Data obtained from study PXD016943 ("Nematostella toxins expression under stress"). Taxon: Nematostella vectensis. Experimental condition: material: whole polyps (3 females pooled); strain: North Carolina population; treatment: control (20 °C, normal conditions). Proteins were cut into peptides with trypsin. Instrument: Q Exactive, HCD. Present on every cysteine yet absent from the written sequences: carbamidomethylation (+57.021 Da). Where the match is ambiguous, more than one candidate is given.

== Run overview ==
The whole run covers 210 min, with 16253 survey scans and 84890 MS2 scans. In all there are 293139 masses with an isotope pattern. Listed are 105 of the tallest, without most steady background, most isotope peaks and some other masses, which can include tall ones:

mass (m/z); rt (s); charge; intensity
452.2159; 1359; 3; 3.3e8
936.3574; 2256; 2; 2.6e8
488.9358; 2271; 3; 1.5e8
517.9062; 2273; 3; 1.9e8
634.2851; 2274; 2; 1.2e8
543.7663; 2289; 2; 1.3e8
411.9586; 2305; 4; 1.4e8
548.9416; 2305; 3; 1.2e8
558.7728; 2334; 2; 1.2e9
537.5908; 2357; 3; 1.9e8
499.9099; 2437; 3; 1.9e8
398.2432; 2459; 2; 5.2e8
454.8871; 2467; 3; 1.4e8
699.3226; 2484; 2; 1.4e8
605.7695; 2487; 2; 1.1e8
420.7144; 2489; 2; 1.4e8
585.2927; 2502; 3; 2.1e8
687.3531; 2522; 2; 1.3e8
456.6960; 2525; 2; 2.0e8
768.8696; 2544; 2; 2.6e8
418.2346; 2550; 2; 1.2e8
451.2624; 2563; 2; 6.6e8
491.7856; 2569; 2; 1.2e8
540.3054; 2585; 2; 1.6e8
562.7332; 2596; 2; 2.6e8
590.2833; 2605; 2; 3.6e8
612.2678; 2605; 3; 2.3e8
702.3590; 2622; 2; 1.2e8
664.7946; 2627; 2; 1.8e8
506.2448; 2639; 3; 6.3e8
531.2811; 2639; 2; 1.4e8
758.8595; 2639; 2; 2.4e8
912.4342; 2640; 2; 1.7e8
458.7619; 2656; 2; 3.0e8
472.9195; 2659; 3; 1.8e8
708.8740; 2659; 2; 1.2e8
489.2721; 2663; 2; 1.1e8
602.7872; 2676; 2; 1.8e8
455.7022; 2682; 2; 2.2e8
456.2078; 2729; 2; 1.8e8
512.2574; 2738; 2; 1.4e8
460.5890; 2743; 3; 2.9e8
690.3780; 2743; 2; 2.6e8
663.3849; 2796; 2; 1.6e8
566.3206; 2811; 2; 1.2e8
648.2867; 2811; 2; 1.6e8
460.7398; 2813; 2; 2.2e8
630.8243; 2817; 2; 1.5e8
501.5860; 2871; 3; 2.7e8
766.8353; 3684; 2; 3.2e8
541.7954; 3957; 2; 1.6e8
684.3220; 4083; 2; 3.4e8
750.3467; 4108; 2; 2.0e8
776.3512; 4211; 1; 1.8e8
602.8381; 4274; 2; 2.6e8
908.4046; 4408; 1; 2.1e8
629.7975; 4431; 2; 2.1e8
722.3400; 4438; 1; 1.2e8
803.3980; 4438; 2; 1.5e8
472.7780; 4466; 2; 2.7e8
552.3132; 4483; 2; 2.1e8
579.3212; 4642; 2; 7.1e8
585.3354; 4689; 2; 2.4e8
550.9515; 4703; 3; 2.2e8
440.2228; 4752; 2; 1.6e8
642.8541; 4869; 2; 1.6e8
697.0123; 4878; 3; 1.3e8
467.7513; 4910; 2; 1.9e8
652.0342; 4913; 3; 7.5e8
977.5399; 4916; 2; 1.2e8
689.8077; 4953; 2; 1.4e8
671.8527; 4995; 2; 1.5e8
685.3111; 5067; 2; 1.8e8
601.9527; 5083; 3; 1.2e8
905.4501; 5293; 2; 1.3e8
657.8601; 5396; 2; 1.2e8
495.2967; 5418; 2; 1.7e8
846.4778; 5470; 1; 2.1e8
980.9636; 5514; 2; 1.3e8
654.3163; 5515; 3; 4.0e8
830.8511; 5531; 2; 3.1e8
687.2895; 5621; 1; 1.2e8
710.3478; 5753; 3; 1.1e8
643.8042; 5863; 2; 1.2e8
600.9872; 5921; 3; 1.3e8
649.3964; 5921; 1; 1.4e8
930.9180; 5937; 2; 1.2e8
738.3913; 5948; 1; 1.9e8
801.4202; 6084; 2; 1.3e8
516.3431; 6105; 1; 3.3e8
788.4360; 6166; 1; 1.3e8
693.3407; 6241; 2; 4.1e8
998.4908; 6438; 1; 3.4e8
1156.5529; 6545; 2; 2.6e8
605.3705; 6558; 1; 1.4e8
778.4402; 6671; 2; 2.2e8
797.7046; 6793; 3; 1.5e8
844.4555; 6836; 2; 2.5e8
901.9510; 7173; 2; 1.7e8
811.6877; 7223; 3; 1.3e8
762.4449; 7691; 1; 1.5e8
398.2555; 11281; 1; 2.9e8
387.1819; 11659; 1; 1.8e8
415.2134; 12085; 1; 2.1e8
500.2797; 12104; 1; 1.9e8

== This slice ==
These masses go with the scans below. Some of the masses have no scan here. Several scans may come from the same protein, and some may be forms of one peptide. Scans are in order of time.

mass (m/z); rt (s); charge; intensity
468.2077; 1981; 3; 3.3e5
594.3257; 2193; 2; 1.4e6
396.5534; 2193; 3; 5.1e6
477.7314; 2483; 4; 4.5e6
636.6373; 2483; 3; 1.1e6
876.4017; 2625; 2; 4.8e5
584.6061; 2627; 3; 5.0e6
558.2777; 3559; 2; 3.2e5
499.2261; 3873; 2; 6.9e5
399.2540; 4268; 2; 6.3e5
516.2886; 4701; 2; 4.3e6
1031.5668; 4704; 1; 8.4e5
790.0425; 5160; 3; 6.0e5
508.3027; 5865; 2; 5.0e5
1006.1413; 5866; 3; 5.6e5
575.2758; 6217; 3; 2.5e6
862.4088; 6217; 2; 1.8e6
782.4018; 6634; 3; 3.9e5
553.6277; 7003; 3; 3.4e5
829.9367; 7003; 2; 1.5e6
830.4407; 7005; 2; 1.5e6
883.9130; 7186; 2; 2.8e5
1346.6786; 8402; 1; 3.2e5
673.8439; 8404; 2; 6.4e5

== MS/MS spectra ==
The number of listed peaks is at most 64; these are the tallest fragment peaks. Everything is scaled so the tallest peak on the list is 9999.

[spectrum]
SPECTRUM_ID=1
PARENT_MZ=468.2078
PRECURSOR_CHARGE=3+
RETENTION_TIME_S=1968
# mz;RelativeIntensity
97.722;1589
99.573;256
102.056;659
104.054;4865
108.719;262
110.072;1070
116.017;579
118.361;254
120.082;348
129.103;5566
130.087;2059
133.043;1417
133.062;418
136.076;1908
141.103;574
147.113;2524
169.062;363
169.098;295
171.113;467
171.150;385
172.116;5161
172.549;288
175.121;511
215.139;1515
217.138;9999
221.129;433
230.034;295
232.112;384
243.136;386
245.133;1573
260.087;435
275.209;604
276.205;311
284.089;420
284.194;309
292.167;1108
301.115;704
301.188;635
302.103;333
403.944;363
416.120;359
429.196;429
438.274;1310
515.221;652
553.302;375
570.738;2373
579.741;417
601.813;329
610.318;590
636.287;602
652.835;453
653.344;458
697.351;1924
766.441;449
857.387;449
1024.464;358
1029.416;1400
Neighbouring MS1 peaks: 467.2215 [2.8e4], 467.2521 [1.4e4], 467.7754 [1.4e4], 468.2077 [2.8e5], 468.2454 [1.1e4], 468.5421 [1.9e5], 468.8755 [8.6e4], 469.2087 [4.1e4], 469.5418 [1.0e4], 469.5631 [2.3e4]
Putative IDs:
1) MIEGDCSGDYKK [confident, 99%]
From: Annexin (NEMVEDRAFT_v1g195888, A7T6G0)
Matched peaks: y1 at 147.113, y2 at 275.209, y3 at 438.274, y4 at 553.302, y5 at 610.318, y6 at 697.351, y7 at 857.387, y7++ at 429.196, y9++ at 515.221, y10++ at 579.741, y11++ at 636.287, b2 at 245.133, y1-H2O at 129.103, y1-NH3 at 130.087, y10-H2O++ at 570.738, a2 at 217.138, int(IE-CO) at 215.139, int(IE) at 243.136, int(SGD) at 260.087, int(YK) at 292.167, imm. E at 102.056, imm. M at 104.054, imm. C(cam) at 133.043, imm. Y at 136.076

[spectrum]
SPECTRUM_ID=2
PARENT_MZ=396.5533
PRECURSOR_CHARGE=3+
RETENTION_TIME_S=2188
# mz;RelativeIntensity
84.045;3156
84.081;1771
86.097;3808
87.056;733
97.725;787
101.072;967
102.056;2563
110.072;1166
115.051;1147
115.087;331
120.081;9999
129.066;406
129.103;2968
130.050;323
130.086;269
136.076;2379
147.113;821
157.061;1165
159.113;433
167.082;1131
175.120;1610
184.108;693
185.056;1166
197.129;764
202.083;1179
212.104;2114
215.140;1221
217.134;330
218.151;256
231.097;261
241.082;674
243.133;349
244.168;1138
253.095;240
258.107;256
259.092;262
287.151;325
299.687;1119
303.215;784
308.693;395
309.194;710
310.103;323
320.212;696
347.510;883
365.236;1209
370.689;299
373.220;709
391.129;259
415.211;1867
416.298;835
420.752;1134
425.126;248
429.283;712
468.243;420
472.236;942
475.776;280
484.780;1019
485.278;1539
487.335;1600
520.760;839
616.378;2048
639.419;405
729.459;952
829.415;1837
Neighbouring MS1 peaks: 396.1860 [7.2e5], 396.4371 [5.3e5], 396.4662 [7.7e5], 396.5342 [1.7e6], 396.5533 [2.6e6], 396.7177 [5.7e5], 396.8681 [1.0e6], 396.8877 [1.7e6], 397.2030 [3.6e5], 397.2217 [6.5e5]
Putative IDs:
1) SNQEIEAIKR [confident, 99%]
From: Annexin (NEMVEDRAFT_v1g195888, A7T6G0)
Matched peaks: y1 at 175.120, y2 at 303.215, y3 at 416.298, y4 at 487.335, y4++ at 244.168, y5 at 616.378, y5++ at 308.693, y6 at 729.459, y6++ at 365.236, b2 at 202.083, y5-H2O++ at 299.687, y7-H2O++ at 420.752, y8-H2O++ at 484.780, b2-NH3 at 185.056, imm. E-H2O at 84.045, imm. K-NH3 at 84.081, imm. L/I at 86.097, imm. N at 87.056, imm. Q at 101.072, imm. E at 102.056

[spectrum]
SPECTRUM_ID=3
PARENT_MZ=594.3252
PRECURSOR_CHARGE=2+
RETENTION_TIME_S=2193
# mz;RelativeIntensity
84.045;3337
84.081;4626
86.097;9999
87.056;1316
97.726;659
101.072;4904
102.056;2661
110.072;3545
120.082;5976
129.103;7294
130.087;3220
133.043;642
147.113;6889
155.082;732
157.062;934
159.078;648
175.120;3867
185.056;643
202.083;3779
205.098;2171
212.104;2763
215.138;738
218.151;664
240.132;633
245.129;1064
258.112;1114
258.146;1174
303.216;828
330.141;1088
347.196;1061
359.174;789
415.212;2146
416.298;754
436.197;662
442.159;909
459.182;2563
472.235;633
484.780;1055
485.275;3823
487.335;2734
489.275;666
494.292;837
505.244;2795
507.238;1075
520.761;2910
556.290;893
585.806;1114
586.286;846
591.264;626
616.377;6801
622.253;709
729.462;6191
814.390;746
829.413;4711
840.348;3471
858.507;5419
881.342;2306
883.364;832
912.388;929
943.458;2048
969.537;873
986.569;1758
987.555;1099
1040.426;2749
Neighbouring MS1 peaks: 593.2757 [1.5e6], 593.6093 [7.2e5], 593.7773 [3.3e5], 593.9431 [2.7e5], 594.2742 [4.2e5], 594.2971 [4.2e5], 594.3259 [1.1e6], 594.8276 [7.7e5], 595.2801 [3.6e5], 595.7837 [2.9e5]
Same neutral mass as scan 2, in a different charge state and at about the same time. Recurring here: that scan's b2, y1, y2, y3, y4, y5 and y6.
Putative IDs:
1) SNQEIEAIKR [confident, 99%]
From: Annexin (NEMVEDRAFT_v1g195888, A7T6G0)
Matched peaks: y1 at 175.120, y2 at 303.216, y3 at 416.298, y4 at 487.335, y5 at 616.377, y6 at 729.462, y7 at 858.507, y8 at 986.569, b2 at 202.083, b3 at 330.141, b4 at 459.182, y8-NH3 at 969.537, y8-H2O++ at 484.780, y8-NH3++ at 485.275, b2-NH3 at 185.056, b4-NH3 at 442.159, precursor-NH3++ at 585.806, imm. E-H2O at 84.045, imm. K-NH3 at 84.081, imm. L/I at 86.097, imm. N at 87.056, imm. Q at 101.072, imm. E at 102.056

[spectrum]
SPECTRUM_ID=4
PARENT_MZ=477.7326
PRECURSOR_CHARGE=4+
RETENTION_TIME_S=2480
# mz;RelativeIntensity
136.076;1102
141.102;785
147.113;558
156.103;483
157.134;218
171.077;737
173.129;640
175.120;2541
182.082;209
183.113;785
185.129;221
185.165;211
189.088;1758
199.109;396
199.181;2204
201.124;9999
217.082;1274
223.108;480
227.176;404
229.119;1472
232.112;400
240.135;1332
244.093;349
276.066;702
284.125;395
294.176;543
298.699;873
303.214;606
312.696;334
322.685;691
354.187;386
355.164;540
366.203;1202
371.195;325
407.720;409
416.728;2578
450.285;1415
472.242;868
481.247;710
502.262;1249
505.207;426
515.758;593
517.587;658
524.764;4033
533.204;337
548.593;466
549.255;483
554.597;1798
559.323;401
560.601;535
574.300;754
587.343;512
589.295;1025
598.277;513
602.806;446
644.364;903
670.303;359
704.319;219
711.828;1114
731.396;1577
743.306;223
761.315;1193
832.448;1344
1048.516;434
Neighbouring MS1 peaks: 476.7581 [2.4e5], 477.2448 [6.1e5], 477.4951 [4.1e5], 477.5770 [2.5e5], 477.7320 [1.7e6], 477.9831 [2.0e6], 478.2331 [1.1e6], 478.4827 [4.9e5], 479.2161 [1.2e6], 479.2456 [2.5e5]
Putative IDs:
1) DLEKDCVSETSGHFKR [confident, 99%]
From: Annexin (NEMVEDRAFT_v1g195888, A7T6G0)
Matched peaks: y1 at 175.120, y2 at 303.214, y3 at 450.285, y4 at 587.343, y4++ at 294.176, y5 at 644.364, y5++ at 322.685, y6 at 731.396, y6++ at 366.203, y7 at 832.448, y7++ at 416.728, y8++ at 481.247, y9 at 1048.516, y9++ at 524.764, y10++ at 574.300, y12++ at 711.828, y13+++ at 517.587, y14+++ at 560.601, b2 at 229.119, b6 at 761.315, y7-H2O++ at 407.720, y8-H2O++ at 472.242, y9-H2O++ at 515.758, b6-H2O at 743.306, a2 at 201.124, int(TS-H2O) at 171.077, int(TS) at 189.088, int(SE) at 217.082, int(DC) at 276.066, int(EKDC) at 533.204

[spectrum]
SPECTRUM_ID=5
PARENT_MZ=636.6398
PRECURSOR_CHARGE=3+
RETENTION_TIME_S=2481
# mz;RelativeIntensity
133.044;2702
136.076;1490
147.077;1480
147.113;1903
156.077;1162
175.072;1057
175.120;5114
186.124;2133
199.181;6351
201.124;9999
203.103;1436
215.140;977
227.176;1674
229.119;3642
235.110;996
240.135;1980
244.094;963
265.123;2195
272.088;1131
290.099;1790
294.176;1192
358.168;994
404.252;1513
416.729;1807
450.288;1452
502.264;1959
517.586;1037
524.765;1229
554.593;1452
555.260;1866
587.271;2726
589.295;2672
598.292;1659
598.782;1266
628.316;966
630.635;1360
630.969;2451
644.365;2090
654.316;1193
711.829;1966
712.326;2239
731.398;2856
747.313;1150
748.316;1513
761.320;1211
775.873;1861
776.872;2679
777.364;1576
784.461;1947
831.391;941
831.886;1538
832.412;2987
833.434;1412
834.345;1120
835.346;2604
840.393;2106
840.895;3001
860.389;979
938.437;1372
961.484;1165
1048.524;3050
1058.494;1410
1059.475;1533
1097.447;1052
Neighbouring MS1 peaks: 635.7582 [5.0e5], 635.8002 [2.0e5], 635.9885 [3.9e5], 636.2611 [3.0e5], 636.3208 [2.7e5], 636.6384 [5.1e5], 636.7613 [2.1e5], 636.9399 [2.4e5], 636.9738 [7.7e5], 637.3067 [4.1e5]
Same neutral mass as scan 4, at another charge and at about the same time. Shared peaks include that scan's y4++, y5, y6, y7++, y9, y9++, y12++ and y13+++.
Putative IDs:
1) DLEKDCVSETSGHFKR [confident, 99%]
From: Annexin (NEMVEDRAFT_v1g195888, A7T6G0)
Matched peaks: y1 at 175.120, y3 at 450.288, y4++ at 294.176, y5 at 644.365, y6 at 731.398, y7++ at 416.729, y8 at 961.484, y9 at 1048.524, y9++ at 524.765, y11++ at 654.316, y12++ at 711.829, y13++ at 775.873, y13+++ at 517.586, y14++ at 840.393, b2 at 229.119, b3 at 358.168, b6 at 761.320, b7 at 860.389, y14-H2O++ at 831.391, y14-NH3++ at 831.886, a2 at 201.124, precursor-H2O+++ at 630.635, precursor-NH3+++ at 630.969, imm. C(cam) at 133.044, y12++ M+1 at 712.326, y14++ M+1 at 840.895

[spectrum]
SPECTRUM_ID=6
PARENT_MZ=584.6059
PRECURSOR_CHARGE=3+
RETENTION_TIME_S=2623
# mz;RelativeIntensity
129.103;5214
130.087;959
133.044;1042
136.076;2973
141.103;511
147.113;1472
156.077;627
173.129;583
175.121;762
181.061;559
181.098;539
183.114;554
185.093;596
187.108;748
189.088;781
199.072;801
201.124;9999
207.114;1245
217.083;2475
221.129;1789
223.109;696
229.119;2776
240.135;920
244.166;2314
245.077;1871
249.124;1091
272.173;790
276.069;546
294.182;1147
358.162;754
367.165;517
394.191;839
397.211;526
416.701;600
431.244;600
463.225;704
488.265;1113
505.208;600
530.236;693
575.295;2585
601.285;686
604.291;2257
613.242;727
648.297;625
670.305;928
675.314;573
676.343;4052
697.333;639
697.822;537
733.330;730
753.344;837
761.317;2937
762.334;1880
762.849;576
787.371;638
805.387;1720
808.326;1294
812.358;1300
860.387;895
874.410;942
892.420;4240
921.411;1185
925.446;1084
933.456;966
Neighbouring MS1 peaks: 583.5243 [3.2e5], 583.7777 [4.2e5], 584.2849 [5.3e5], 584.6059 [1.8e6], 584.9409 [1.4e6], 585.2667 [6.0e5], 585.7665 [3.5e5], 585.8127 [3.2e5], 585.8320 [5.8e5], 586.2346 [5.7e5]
Compared with scan 5, this peptide measures about 156.10 Da lighter. Recurring here: that scan's b2, b3, b6 and b7. Shifted by that mass: that scan's y3 to 294.182 (y2 here), y5 to 488.265 (y4 here), y6 to 575.295 (y5 here), y8 to 805.387 (y7 here), y9 to 892.420 (y8 here).
Putative IDs:
1) DLEKDCVSETSGHFK [confident, 99%]
From: Annexin (NEMVEDRAFT_v1g195888, A7T6G0)
Matched peaks: y1 at 147.113, y2 at 294.182, y3 at 431.244, y4 at 488.265, y5 at 575.295, y6 at 676.343, y7 at 805.387, y8 at 892.420, y12++ at 697.822, b2 at 229.119, b3 at 358.162, b5 at 601.285, b6 at 761.317, b7 at 860.387, y1-H2O at 129.103, y1-NH3 at 130.087, y7-H2O at 787.371, y7-H2O++ at 394.191, y8-H2O at 874.410, y13-H2O++ at 753.344, a2 at 201.124, int(VS) at 187.108, int(TS) at 189.088, int(SE-H2O) at 199.072, int(SE) at 217.083, imm. C(cam) at 133.044

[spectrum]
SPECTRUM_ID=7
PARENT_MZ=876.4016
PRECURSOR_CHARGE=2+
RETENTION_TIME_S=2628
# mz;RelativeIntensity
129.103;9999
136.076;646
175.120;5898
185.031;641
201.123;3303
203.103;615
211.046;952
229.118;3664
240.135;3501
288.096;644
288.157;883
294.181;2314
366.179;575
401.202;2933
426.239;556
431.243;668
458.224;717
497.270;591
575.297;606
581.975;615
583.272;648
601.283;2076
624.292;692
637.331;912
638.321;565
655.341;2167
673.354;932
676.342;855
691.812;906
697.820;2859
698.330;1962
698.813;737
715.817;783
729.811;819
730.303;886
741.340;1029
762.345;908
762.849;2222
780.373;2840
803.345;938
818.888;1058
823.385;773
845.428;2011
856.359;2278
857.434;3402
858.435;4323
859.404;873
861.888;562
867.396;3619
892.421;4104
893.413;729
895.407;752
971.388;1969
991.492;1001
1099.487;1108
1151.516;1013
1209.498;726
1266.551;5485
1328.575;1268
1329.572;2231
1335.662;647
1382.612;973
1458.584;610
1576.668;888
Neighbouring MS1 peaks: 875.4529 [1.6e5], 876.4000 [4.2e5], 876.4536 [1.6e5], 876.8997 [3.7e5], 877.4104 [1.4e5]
Same neutral mass as scan 6, in a different charge state and at about the same time. The peaks in common include that scan's b2, b5, y2, y3, y5, y6, y8 and y12++.
Putative IDs:
1) DLEKDCVSETSGHFK [confident, 99%]
From: Annexin (NEMVEDRAFT_v1g195888, A7T6G0)
Matched peaks: y2 at 294.181, y3 at 431.243, y5 at 575.297, y6 at 676.342, y8 at 892.421, y9 at 991.492, y10 at 1151.516, y11 at 1266.551, y12++ at 697.820, y13++ at 762.345, y14++ at 818.888, b2 at 229.118, b5 at 601.283, b13++ at 729.811, b14++ at 803.345, y1-H2O at 129.103, b5-H2O at 583.272, a2 at 201.123, precursor-H2O++ at 867.396

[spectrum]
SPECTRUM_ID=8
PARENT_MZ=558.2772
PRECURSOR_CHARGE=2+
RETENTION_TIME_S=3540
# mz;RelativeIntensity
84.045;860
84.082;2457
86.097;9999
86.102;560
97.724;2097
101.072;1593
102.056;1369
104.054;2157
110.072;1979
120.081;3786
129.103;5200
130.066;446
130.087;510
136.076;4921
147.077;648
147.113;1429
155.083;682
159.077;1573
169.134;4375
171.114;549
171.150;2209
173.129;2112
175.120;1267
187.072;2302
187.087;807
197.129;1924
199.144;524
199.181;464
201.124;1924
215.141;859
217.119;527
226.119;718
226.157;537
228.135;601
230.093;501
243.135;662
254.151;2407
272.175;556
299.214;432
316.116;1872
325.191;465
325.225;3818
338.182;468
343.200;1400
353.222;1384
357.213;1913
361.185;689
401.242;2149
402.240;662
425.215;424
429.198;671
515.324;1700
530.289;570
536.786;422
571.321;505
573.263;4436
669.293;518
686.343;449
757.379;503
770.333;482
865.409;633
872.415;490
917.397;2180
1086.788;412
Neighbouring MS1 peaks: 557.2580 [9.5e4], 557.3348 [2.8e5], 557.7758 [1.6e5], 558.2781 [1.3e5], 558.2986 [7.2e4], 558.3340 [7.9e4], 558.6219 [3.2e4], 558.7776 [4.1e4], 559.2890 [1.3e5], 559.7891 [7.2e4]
Putative IDs:
1) VVFTEDSYR [confident, 99%]
From: Uncharacterized protein (NEMVEDRAFT_v1g244133, A7SBH4)
Matched peaks: y1 at 175.120, y2 at 338.182, y3 at 425.215, y5 at 669.293, y6 at 770.333, y7 at 917.397, b2 at 199.144, a2 at 171.150, imm. E-H2O at 84.045, imm. E at 102.056, imm. F at 120.081, imm. Y at 136.076

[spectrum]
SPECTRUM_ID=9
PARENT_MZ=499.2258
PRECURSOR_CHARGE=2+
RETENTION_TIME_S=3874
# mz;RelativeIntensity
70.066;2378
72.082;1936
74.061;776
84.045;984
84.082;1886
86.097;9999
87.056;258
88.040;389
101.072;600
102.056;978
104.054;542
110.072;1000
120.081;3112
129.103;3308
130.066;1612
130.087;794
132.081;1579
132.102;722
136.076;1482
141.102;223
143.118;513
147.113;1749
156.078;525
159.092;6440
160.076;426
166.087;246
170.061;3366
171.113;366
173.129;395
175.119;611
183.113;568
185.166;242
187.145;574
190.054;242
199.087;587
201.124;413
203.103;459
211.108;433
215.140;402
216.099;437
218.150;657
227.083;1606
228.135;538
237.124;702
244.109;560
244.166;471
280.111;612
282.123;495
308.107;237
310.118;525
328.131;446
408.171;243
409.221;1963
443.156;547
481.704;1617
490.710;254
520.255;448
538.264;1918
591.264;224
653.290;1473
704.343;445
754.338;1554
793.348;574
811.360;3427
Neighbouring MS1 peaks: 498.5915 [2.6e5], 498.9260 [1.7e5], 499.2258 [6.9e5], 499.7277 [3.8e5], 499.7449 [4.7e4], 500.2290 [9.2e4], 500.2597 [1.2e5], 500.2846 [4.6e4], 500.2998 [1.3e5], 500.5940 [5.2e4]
Putative IDs:
1) WGTDESRF [confident, 99%]
From: Annexin (NEMVEDRAFT_v1g195888, A7T6G0)
Matched peaks: y1 at 166.087, y3 at 409.221, y4 at 538.264, y5 at 653.290, y6 at 754.338, y7 at 811.360, b2 at 244.109, y4-H2O at 520.255, y7-H2O at 793.348, b7-NH3++ at 408.171, precursor-NH3++ at 490.710, imm. T at 74.061, imm. E-H2O at 84.045, imm. D at 88.040, imm. E at 102.056, imm. F at 120.081, imm. W at 159.092

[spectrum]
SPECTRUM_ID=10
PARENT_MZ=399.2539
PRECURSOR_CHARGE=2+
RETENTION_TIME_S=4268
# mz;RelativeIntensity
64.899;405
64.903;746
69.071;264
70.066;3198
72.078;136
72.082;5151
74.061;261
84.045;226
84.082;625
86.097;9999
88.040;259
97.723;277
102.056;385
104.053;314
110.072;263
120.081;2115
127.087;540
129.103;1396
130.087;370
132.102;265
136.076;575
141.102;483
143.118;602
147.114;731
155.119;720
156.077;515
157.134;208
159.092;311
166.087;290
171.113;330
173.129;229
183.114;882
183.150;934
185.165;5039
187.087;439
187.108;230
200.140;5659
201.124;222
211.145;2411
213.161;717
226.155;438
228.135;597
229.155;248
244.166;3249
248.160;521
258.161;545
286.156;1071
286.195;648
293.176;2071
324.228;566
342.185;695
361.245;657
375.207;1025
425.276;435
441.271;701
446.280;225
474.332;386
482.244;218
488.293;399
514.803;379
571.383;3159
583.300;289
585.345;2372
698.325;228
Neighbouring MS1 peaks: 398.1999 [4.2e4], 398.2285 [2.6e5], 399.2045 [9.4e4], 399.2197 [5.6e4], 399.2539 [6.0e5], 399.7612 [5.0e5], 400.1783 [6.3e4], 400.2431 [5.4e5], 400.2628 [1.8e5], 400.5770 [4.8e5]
Putative IDs:
1) VIPLMPK [leaning, 80%]
2) another sequence or form [doubtful, 20%]
From: Uncharacterized protein (NEMVEDRAFT_v1g243714, A7S9A6), if the peptide is right
Matched peaks: y1 at 147.114, y2 at 244.166, y3 at 375.207, y4 at 488.293, y5 at 585.345, y5++ at 293.176, b2 at 213.161, y1-H2O at 129.103, y1-NH3 at 130.087, y2-H2O at 226.155, a2 at 185.165, int(IP-CO) at 183.150, int(IP) at 211.145, int(IPL) at 324.228, int(PLM) at 342.185, imm. P at 70.066, imm. V at 72.082, imm. K-NH3 at 84.082, imm. L/I at 86.097, imm. M at 104.053

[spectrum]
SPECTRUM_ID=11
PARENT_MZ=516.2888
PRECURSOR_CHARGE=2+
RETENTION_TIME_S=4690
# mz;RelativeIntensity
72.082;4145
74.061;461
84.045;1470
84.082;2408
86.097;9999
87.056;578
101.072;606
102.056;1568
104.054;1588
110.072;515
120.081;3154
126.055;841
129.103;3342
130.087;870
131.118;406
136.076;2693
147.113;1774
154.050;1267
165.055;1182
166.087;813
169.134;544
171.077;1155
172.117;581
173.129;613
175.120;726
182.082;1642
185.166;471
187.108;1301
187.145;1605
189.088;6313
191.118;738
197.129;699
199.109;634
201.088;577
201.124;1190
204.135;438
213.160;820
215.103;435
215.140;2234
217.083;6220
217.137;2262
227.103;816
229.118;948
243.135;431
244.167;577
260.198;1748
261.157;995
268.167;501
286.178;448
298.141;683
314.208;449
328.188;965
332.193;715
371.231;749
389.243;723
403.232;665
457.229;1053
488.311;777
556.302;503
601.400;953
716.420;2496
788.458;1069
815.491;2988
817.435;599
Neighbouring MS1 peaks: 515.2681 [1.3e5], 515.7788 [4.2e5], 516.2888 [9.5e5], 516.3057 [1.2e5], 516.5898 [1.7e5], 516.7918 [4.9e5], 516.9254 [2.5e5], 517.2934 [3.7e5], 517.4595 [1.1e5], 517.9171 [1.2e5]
Putative IDs:
1) SEVDLVEIK [confident, 99%]
From: Annexin (NEMVEDRAFT_v1g195888, A7T6G0)
Matched peaks: y1 at 147.113, y2 at 260.198, y3 at 389.243, y4 at 488.311, y5 at 601.400, y6 at 716.420, y7 at 815.491, b2 at 217.083, y1-H2O at 129.103, y1-NH3 at 130.087, y3-H2O at 371.231, b3-H2O at 298.141, a2 at 189.088, int(LV-CO) at 185.166, int(VD-CO) at 187.108, int(EV-CO) at 201.124, int(LV) at 213.160, int(VD) at 215.103, int(EI-CO) at 215.140, int(EV) at 229.118, int(EI) at 243.135, int(VDL) at 328.188, int(EVDL) at 457.229, imm. V at 72.082, imm. E-H2O at 84.045, imm. K-NH3 at 84.082, imm. L/I at 86.097, imm. E at 102.056

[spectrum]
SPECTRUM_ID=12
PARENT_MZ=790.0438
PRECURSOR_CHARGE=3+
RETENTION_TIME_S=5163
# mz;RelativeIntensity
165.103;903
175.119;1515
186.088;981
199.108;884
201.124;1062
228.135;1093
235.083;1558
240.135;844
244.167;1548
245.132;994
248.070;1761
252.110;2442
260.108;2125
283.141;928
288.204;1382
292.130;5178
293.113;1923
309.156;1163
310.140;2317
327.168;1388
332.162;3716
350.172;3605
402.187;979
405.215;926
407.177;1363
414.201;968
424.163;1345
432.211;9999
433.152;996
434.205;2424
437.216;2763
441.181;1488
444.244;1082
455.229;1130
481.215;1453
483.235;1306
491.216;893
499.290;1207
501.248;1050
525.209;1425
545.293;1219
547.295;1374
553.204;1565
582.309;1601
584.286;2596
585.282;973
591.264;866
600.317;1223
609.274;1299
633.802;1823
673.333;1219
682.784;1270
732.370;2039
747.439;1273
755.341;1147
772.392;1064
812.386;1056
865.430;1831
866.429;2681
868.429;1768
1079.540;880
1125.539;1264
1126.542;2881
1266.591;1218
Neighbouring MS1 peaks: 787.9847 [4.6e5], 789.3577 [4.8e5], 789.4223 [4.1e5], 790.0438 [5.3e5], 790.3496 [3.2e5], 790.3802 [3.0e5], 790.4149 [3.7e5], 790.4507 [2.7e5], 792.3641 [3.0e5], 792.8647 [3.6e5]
Putative IDs:
1) SCNATVLLENPQGDHPMTLDR [fairly confident, 90%]
From: Isoleucine--tRNA ligase, cytoplasmic (NEMVEDRAFT_v1g168885, A7SCA3)
Matched peaks: y1 at 175.119, y6 at 732.370, y10++ at 585.282, y11 at 1266.591, y11++ at 633.802, y13++ at 755.341, y15++ at 868.429, b2 at 248.070, b4 at 433.152, y5-H2O++ at 309.156

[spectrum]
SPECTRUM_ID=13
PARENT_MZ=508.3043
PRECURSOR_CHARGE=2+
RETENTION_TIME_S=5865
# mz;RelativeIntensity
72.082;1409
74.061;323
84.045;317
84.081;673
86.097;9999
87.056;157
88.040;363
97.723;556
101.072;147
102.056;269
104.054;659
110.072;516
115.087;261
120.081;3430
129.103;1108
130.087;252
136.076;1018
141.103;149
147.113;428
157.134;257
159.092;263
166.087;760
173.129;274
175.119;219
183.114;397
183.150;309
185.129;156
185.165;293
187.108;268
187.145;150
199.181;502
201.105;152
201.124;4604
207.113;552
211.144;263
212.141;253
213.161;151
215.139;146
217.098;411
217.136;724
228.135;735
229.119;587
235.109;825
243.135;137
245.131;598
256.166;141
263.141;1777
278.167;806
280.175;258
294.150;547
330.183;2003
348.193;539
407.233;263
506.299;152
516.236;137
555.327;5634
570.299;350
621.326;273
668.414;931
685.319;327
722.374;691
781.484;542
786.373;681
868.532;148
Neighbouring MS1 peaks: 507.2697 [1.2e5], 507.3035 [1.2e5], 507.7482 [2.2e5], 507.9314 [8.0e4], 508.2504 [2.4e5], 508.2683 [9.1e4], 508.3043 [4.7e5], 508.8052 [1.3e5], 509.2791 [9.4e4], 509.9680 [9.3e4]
Putative IDs:
1) FSLLPVSPR [confident, 99%]
From: MAM domain-containing protein (NEMVEDRAFT_v1g224599, A7TAQ6)
Matched peaks: y1 at 175.119, y5 at 555.327, y5++ at 278.167, y6 at 668.414, y7 at 781.484, y8 at 868.532, b2 at 235.109, b3 at 348.193, b2-H2O at 217.098, b3-H2O at 330.183, a2 at 207.113, int(SL-CO) at 173.129, int(SL-H2O) at 183.114, int(LP-CO) at 183.150, int(VS) at 187.108, int(SL) at 201.124, int(LP) at 211.144, imm. V at 72.082, imm. L/I at 86.097, imm. F at 120.081

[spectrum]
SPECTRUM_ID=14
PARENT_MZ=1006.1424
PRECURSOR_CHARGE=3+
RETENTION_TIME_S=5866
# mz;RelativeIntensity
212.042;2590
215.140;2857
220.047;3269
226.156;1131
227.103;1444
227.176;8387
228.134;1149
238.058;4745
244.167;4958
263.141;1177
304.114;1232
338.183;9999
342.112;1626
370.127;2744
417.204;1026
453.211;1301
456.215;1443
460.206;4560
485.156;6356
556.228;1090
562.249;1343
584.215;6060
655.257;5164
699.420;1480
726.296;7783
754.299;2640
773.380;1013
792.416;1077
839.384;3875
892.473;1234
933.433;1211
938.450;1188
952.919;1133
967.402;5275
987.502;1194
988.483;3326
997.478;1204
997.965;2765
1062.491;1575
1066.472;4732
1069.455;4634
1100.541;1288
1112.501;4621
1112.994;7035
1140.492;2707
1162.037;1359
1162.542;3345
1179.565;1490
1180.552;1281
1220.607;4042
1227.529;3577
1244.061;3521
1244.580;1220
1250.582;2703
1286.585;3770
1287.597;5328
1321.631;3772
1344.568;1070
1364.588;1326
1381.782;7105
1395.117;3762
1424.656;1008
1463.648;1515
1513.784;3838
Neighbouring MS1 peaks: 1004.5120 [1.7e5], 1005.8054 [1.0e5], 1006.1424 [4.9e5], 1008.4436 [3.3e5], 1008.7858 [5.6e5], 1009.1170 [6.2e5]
Putative IDs:
1) ILTDSYVTEESGTGVVHSAPAFGEDDYR selected as M+1 [fairly confident, 90%]
From: Isoleucine--tRNA ligase, cytoplasmic (NEMVEDRAFT_v1g168885, A7SCA3)
Matched peaks: y2 at 338.183, y3 at 453.211, y6 at 754.299, y9 at 1069.455, y10 at 1140.492, y11 at 1227.529, y12 at 1364.588, y13 at 1463.648, y21++ at 1112.501, y22++ at 1162.037, y25++ at 1344.568, y26++ at 1395.117, b2 at 227.176, b7 at 792.416, b18++ at 938.450, y10-NH3++ at 562.249, int(TDS) at 304.114, y21++ M+1 at 1112.994, y22++ M+1 at 1162.542

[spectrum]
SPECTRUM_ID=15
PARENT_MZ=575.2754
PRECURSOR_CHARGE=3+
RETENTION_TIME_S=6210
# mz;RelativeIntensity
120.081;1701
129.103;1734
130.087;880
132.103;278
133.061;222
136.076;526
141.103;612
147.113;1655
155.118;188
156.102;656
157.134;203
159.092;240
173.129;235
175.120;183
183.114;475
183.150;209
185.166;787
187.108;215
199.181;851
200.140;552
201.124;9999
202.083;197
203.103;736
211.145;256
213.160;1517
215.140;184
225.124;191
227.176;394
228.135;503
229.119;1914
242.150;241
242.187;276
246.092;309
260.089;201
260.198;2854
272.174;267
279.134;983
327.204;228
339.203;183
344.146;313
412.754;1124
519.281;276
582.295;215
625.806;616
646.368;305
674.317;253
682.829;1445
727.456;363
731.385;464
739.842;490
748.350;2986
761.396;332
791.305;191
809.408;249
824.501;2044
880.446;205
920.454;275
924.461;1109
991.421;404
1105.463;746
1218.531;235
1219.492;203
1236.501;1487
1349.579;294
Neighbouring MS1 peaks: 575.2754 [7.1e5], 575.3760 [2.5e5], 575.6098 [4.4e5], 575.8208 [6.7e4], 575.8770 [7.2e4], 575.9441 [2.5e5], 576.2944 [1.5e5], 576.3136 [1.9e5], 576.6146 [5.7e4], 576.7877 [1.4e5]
Putative IDs:
1) DIMNSIDREMSGDLK [confident, 99%]
From: Annexin (NEMVEDRAFT_v1g195888, A7T6G0)
Matched peaks: y1 at 147.113, y2 at 260.198, y5 at 519.281, y10++ at 582.295, y11++ at 625.806, y12++ at 682.829, y13++ at 748.350, b2 at 229.119, b6 at 674.317, b12 at 1349.579, y1-H2O at 129.103, y1-NH3 at 130.087, y2-H2O at 242.187, y13-NH3++ at 739.842, a2 at 201.124, int(NS) at 202.083, int(MN) at 246.092, int(SGD) at 260.089

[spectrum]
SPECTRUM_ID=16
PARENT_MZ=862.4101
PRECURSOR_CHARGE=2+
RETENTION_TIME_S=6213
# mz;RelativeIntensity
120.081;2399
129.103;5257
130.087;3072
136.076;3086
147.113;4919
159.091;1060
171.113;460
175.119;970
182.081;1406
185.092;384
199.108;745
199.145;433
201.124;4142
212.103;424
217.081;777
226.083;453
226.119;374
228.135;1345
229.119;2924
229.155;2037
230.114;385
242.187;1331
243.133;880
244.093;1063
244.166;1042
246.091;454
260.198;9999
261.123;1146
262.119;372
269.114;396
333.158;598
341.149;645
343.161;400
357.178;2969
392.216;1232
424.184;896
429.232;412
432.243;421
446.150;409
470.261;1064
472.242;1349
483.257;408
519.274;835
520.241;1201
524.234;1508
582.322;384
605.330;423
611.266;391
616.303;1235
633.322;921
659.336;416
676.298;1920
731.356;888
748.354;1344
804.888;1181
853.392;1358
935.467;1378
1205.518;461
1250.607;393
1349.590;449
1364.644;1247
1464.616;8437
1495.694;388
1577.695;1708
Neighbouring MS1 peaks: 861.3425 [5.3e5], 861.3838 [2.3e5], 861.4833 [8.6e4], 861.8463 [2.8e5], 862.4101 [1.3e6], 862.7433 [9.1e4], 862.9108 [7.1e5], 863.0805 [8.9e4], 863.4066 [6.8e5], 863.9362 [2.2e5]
The same neutral mass as scan 15, at another charge and at about the same time. Shared peaks include scan 15's b2, b12, y1, y2, y5 and y13++.
Putative IDs:
1) DIMNSIDREMSGDLK [confident, 99%]
From: Annexin (NEMVEDRAFT_v1g195888, A7T6G0)
Matched peaks: y1 at 147.113, y2 at 260.198, y4 at 432.243, y5 at 519.274, y8 at 935.467, y11 at 1250.607, y12 at 1364.644, y13 at 1495.694, y13++ at 748.354, y14++ at 804.888, b2 at 229.119, b10 at 1205.518, b12 at 1349.590, b13 at 1464.616, b14 at 1577.695, y1-H2O at 129.103, y1-NH3 at 130.087, y2-H2O at 242.187, a2 at 201.124, precursor-H2O++ at 853.392, int(MN) at 246.091

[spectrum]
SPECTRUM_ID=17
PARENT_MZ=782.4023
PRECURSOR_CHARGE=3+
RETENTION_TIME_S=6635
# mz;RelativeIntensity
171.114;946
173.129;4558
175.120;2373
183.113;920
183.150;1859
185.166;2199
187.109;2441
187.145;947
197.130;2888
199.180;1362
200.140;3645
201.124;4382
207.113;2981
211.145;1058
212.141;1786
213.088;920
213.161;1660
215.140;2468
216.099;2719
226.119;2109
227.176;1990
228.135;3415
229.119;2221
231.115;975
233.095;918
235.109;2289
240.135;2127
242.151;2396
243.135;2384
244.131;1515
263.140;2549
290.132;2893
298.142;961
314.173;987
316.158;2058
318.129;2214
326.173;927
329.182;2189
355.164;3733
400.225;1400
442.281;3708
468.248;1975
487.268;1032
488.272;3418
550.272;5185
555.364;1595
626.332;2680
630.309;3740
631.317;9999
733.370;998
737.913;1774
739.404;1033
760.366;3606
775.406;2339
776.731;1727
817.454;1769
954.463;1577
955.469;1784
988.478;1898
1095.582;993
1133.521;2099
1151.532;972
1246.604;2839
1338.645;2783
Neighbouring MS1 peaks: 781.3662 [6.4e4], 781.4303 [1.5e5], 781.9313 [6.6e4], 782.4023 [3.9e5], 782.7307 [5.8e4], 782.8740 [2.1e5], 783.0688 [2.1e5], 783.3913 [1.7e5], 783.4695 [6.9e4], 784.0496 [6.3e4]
Putative IDs:
1) AGLQPVDDVSIVYEVEPSGSQR [fairly confident, 90%]
From: Isoleucine--tRNA ligase, cytoplasmic (NEMVEDRAFT_v1g168885, A7SCA3)
Matched peaks: y1 at 175.120, y6 at 631.317, y6++ at 316.158, y7 at 760.366, y9 at 988.478, y10 at 1151.532, y14++ at 775.406, b3 at 242.151, b11 at 1095.582, y10-H2O at 1133.521, precursor-NH3+++ at 776.731, int(VEP) at 326.173

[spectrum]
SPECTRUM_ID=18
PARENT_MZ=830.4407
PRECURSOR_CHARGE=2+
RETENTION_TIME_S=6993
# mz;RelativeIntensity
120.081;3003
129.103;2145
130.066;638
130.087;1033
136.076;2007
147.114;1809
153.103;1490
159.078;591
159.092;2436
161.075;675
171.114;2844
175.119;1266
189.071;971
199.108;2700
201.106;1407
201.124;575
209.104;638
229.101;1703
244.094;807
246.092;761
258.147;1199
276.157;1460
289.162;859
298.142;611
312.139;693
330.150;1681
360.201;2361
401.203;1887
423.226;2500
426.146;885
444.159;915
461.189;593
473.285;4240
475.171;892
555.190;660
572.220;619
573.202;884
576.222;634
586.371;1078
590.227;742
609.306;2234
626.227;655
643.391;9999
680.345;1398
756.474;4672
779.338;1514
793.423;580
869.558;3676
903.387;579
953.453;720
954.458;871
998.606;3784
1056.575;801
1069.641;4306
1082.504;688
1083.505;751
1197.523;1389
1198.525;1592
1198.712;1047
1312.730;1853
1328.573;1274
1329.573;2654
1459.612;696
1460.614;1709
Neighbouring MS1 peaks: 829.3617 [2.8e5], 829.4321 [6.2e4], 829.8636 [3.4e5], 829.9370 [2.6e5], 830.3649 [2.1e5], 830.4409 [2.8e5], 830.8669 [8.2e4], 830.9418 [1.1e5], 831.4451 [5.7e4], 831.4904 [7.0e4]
Putative IDs:
1) GMGTNEAELIGILANR selected as M+1 [confident, 99%]
From: Annexin (NEMVEDRAFT_v1g195888, A7T6G0)
Matched peaks: y1 at 175.119, y2 at 289.162, y3 at 360.201, y4 at 473.285, y5 at 586.371, y6 at 643.391, y7 at 756.474, y8 at 869.558, y9 at 998.606, y10 at 1069.641, y12 at 1312.730, b2 at 189.071, b3 at 246.092, b5 at 461.189, b6 at 590.227, b9 at 903.387, b5-NH3 at 444.159, b6-H2O at 572.220, b6-NH3 at 573.202, a2 at 161.075, int(GT) at 159.078, int(IG) at 171.114, int(NE) at 244.094

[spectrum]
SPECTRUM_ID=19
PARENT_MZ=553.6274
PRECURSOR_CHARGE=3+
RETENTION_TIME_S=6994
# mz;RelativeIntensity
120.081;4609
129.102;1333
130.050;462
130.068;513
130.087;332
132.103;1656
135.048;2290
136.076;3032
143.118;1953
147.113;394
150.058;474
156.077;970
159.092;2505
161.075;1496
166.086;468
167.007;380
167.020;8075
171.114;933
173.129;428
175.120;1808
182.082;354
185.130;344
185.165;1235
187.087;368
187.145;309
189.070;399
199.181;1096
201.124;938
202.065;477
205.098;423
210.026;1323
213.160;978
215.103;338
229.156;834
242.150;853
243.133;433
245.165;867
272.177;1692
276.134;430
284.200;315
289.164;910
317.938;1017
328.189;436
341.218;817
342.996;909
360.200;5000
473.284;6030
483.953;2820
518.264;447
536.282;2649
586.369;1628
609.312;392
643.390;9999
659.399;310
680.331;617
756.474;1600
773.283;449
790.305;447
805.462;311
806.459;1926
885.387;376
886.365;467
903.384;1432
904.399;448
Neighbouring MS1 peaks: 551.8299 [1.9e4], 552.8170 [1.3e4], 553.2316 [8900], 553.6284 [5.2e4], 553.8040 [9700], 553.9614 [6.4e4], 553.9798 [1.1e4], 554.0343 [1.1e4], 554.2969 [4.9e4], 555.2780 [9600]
Putative IDs:
1) GMGTNEAELIGILANR [confident, 99%]
From: Annexin (NEMVEDRAFT_v1g195888, A7T6G0)
Matched peaks: y1 at 175.120, y2 at 289.164, y3 at 360.200, y4 at 473.284, y5 at 586.369, y6 at 643.390, y7 at 756.474, b2 at 189.070, b8 at 790.305, b9 at 903.384, b8-NH3 at 773.283, b9-H2O at 885.387, b9-NH3 at 886.365, a2 at 161.075, int(LIG) at 284.200

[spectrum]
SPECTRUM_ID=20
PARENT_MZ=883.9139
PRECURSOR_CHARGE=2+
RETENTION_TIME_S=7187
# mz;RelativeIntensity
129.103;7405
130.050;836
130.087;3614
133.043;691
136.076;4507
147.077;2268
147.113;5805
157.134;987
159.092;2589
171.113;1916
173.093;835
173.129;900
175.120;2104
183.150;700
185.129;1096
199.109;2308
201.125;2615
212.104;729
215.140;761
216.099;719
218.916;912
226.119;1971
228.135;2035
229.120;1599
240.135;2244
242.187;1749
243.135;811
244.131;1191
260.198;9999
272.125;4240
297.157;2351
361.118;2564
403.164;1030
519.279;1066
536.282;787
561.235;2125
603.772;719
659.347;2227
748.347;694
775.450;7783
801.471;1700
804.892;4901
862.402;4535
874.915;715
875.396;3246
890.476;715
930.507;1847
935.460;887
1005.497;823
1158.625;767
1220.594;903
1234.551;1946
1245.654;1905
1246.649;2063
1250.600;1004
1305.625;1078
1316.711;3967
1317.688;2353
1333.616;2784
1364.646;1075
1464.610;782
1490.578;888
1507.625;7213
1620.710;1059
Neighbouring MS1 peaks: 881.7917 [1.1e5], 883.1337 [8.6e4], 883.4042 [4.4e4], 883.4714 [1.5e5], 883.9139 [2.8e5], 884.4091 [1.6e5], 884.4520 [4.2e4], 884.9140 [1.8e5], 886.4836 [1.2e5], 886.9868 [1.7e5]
Compared with scan 16, this peptide measures about 43.01 Da heavier. The peaks in common include scan 16's y1, y2, y5, y8, y11, y12, y13++ and y14++. Moved by the same mass: that scan's b2 to 272.125, b13 to 1507.625, b14 to 1620.710.
Putative IDs:
1) [Carbamyl]-DIMNSIDREMSGDLK [leaning, 80%]
2) another sequence or form [doubtful, 20%]
From: Annexin (NEMVEDRAFT_v1g195888, A7T6G0), if the peptide is right
Matched peaks: y1 at 147.113, y2 at 260.198, y5 at 519.279, y8 at 935.460, y11 at 1250.600, y12 at 1364.646, y13++ at 748.347, y14++ at 804.892, b2 at 272.125, b3 at 403.164, b13 at 1507.625, b14 at 1620.710, y1-H2O at 129.103, y1-NH3 at 130.087, y2-H2O at 242.187, b13-NH3 at 1490.578, a2 at 244.131, precursor-H2O++ at 874.915, precursor-NH3++ at 875.396

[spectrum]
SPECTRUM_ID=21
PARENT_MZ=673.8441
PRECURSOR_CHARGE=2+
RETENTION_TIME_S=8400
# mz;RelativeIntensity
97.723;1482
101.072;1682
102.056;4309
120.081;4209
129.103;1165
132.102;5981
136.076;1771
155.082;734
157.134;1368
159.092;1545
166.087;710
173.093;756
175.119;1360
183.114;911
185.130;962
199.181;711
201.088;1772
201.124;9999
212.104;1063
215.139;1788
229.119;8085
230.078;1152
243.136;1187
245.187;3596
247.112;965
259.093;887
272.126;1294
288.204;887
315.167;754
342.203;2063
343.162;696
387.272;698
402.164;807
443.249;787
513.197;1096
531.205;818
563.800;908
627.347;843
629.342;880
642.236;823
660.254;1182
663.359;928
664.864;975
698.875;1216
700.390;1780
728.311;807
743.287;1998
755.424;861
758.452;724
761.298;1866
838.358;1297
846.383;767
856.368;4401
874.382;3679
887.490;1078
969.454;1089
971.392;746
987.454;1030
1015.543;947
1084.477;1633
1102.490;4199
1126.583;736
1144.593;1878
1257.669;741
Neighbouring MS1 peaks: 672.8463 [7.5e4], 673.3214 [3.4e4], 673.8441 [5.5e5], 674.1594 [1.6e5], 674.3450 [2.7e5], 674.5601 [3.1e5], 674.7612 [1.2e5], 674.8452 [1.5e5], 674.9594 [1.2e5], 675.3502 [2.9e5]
Putative IDs:
1) GAGTDEETLIDIL [confident, 99%]
From: Annexin (NEMVEDRAFT_v1g195888, A7T6G0)
Matched peaks: y1 at 132.102, y2 at 245.187, b5 at 402.164, b6 at 531.205, b7 at 660.254, b8 at 761.298, b9 at 874.382, b11 at 1102.490, y3-H2O at 342.203, b6-H2O at 513.197, b7-H2O at 642.236, b8-H2O at 743.287, b9-H2O at 856.368, b10-H2O at 969.454, b11-H2O at 1084.477, a2 at 101.072, a9 at 846.383, int(TLID) at 443.249, imm. E at 102.056

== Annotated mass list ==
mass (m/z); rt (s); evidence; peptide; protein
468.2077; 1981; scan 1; MIEGDCSGDYKK; Annexin (A7T6G0)
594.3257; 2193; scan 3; SNQEIEAIKR; Annexin (A7T6G0)
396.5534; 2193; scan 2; SNQEIEAIKR; Annexin (A7T6G0)
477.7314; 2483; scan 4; DLEKDCVSETSGHFKR; Annexin (A7T6G0)
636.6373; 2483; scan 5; DLEKDCVSETSGHFKR; Annexin (A7T6G0)
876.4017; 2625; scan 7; DLEKDCVSETSGHFK; Annexin (A7T6G0)
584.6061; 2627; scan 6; DLEKDCVSETSGHFK; Annexin (A7T6G0)
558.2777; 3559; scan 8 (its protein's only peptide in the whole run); VVFTEDSYR; Uncharacterized protein (A7SBH4) (rests on one peptide)
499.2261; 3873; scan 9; WGTDESRF; Annexin (A7T6G0)
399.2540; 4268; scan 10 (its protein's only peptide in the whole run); VIPLMPK (uncertain); Uncharacterized protein (A7S9A6), if the peptide is right (rests on one peptide)
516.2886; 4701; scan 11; SEVDLVEIK; Annexin (A7T6G0)
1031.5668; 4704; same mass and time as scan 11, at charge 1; SEVDLVEIK; Annexin (A7T6G0)
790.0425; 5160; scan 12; SCNATVLLENPQGDHPMTLDR; Isoleucine--tRNA ligase, cytoplasmic (A7SCA3)
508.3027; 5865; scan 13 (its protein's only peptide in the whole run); FSLLPVSPR; MAM domain-containing protein (A7TAQ6) (rests on one peptide)
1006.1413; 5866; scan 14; ILTDSYVTEESGTGVVHSAPAFGEDDYR selected as M+1; Isoleucine--tRNA ligase, cytoplasmic (A7SCA3)
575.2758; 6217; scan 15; DIMNSIDREMSGDLK; Annexin (A7T6G0)
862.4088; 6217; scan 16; DIMNSIDREMSGDLK; Annexin (A7T6G0)
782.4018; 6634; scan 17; AGLQPVDDVSIVYEVEPSGSQR; Isoleucine--tRNA ligase, cytoplasmic (A7SCA3)
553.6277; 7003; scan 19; GMGTNEAELIGILANR; Annexin (A7T6G0)
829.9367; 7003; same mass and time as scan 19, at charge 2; GMGTNEAELIGILANR; Annexin (A7T6G0)
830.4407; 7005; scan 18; GMGTNEAELIGILANR selected as M+1; Annexin (A7T6G0)
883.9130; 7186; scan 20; [Carbamyl]-DIMNSIDREMSGDLK (uncertain); Annexin (A7T6G0), if the peptide is right
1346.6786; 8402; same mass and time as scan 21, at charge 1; GAGTDEETLIDIL; Annexin (A7T6G0)
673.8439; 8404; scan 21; GAGTDEETLIDIL; Annexin (A7T6G0)

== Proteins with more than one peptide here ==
- Scans 1, 2, 3, 4, 5, 6, 7, 9, 11, 15, 16, 18, 19 and 21: 9 peptides of Annexin (NEMVEDRAFT_v1g195888, A7T6G0). These scans cover residues 3-18, 75-87, 91-100, 109-124, 160-167, 193-207, 250-258 and 272-283 of its 292 residues. Scan 20 may belong here too.
- Scans 12, 14 and 17: 3 peptides of Isoleucine--tRNA ligase, cytoplasmic (NEMVEDRAFT_v1g168885, A7SCA3). These scans cover residues 295-322, 988-1009 and 1095-1115 of its 1163 residues.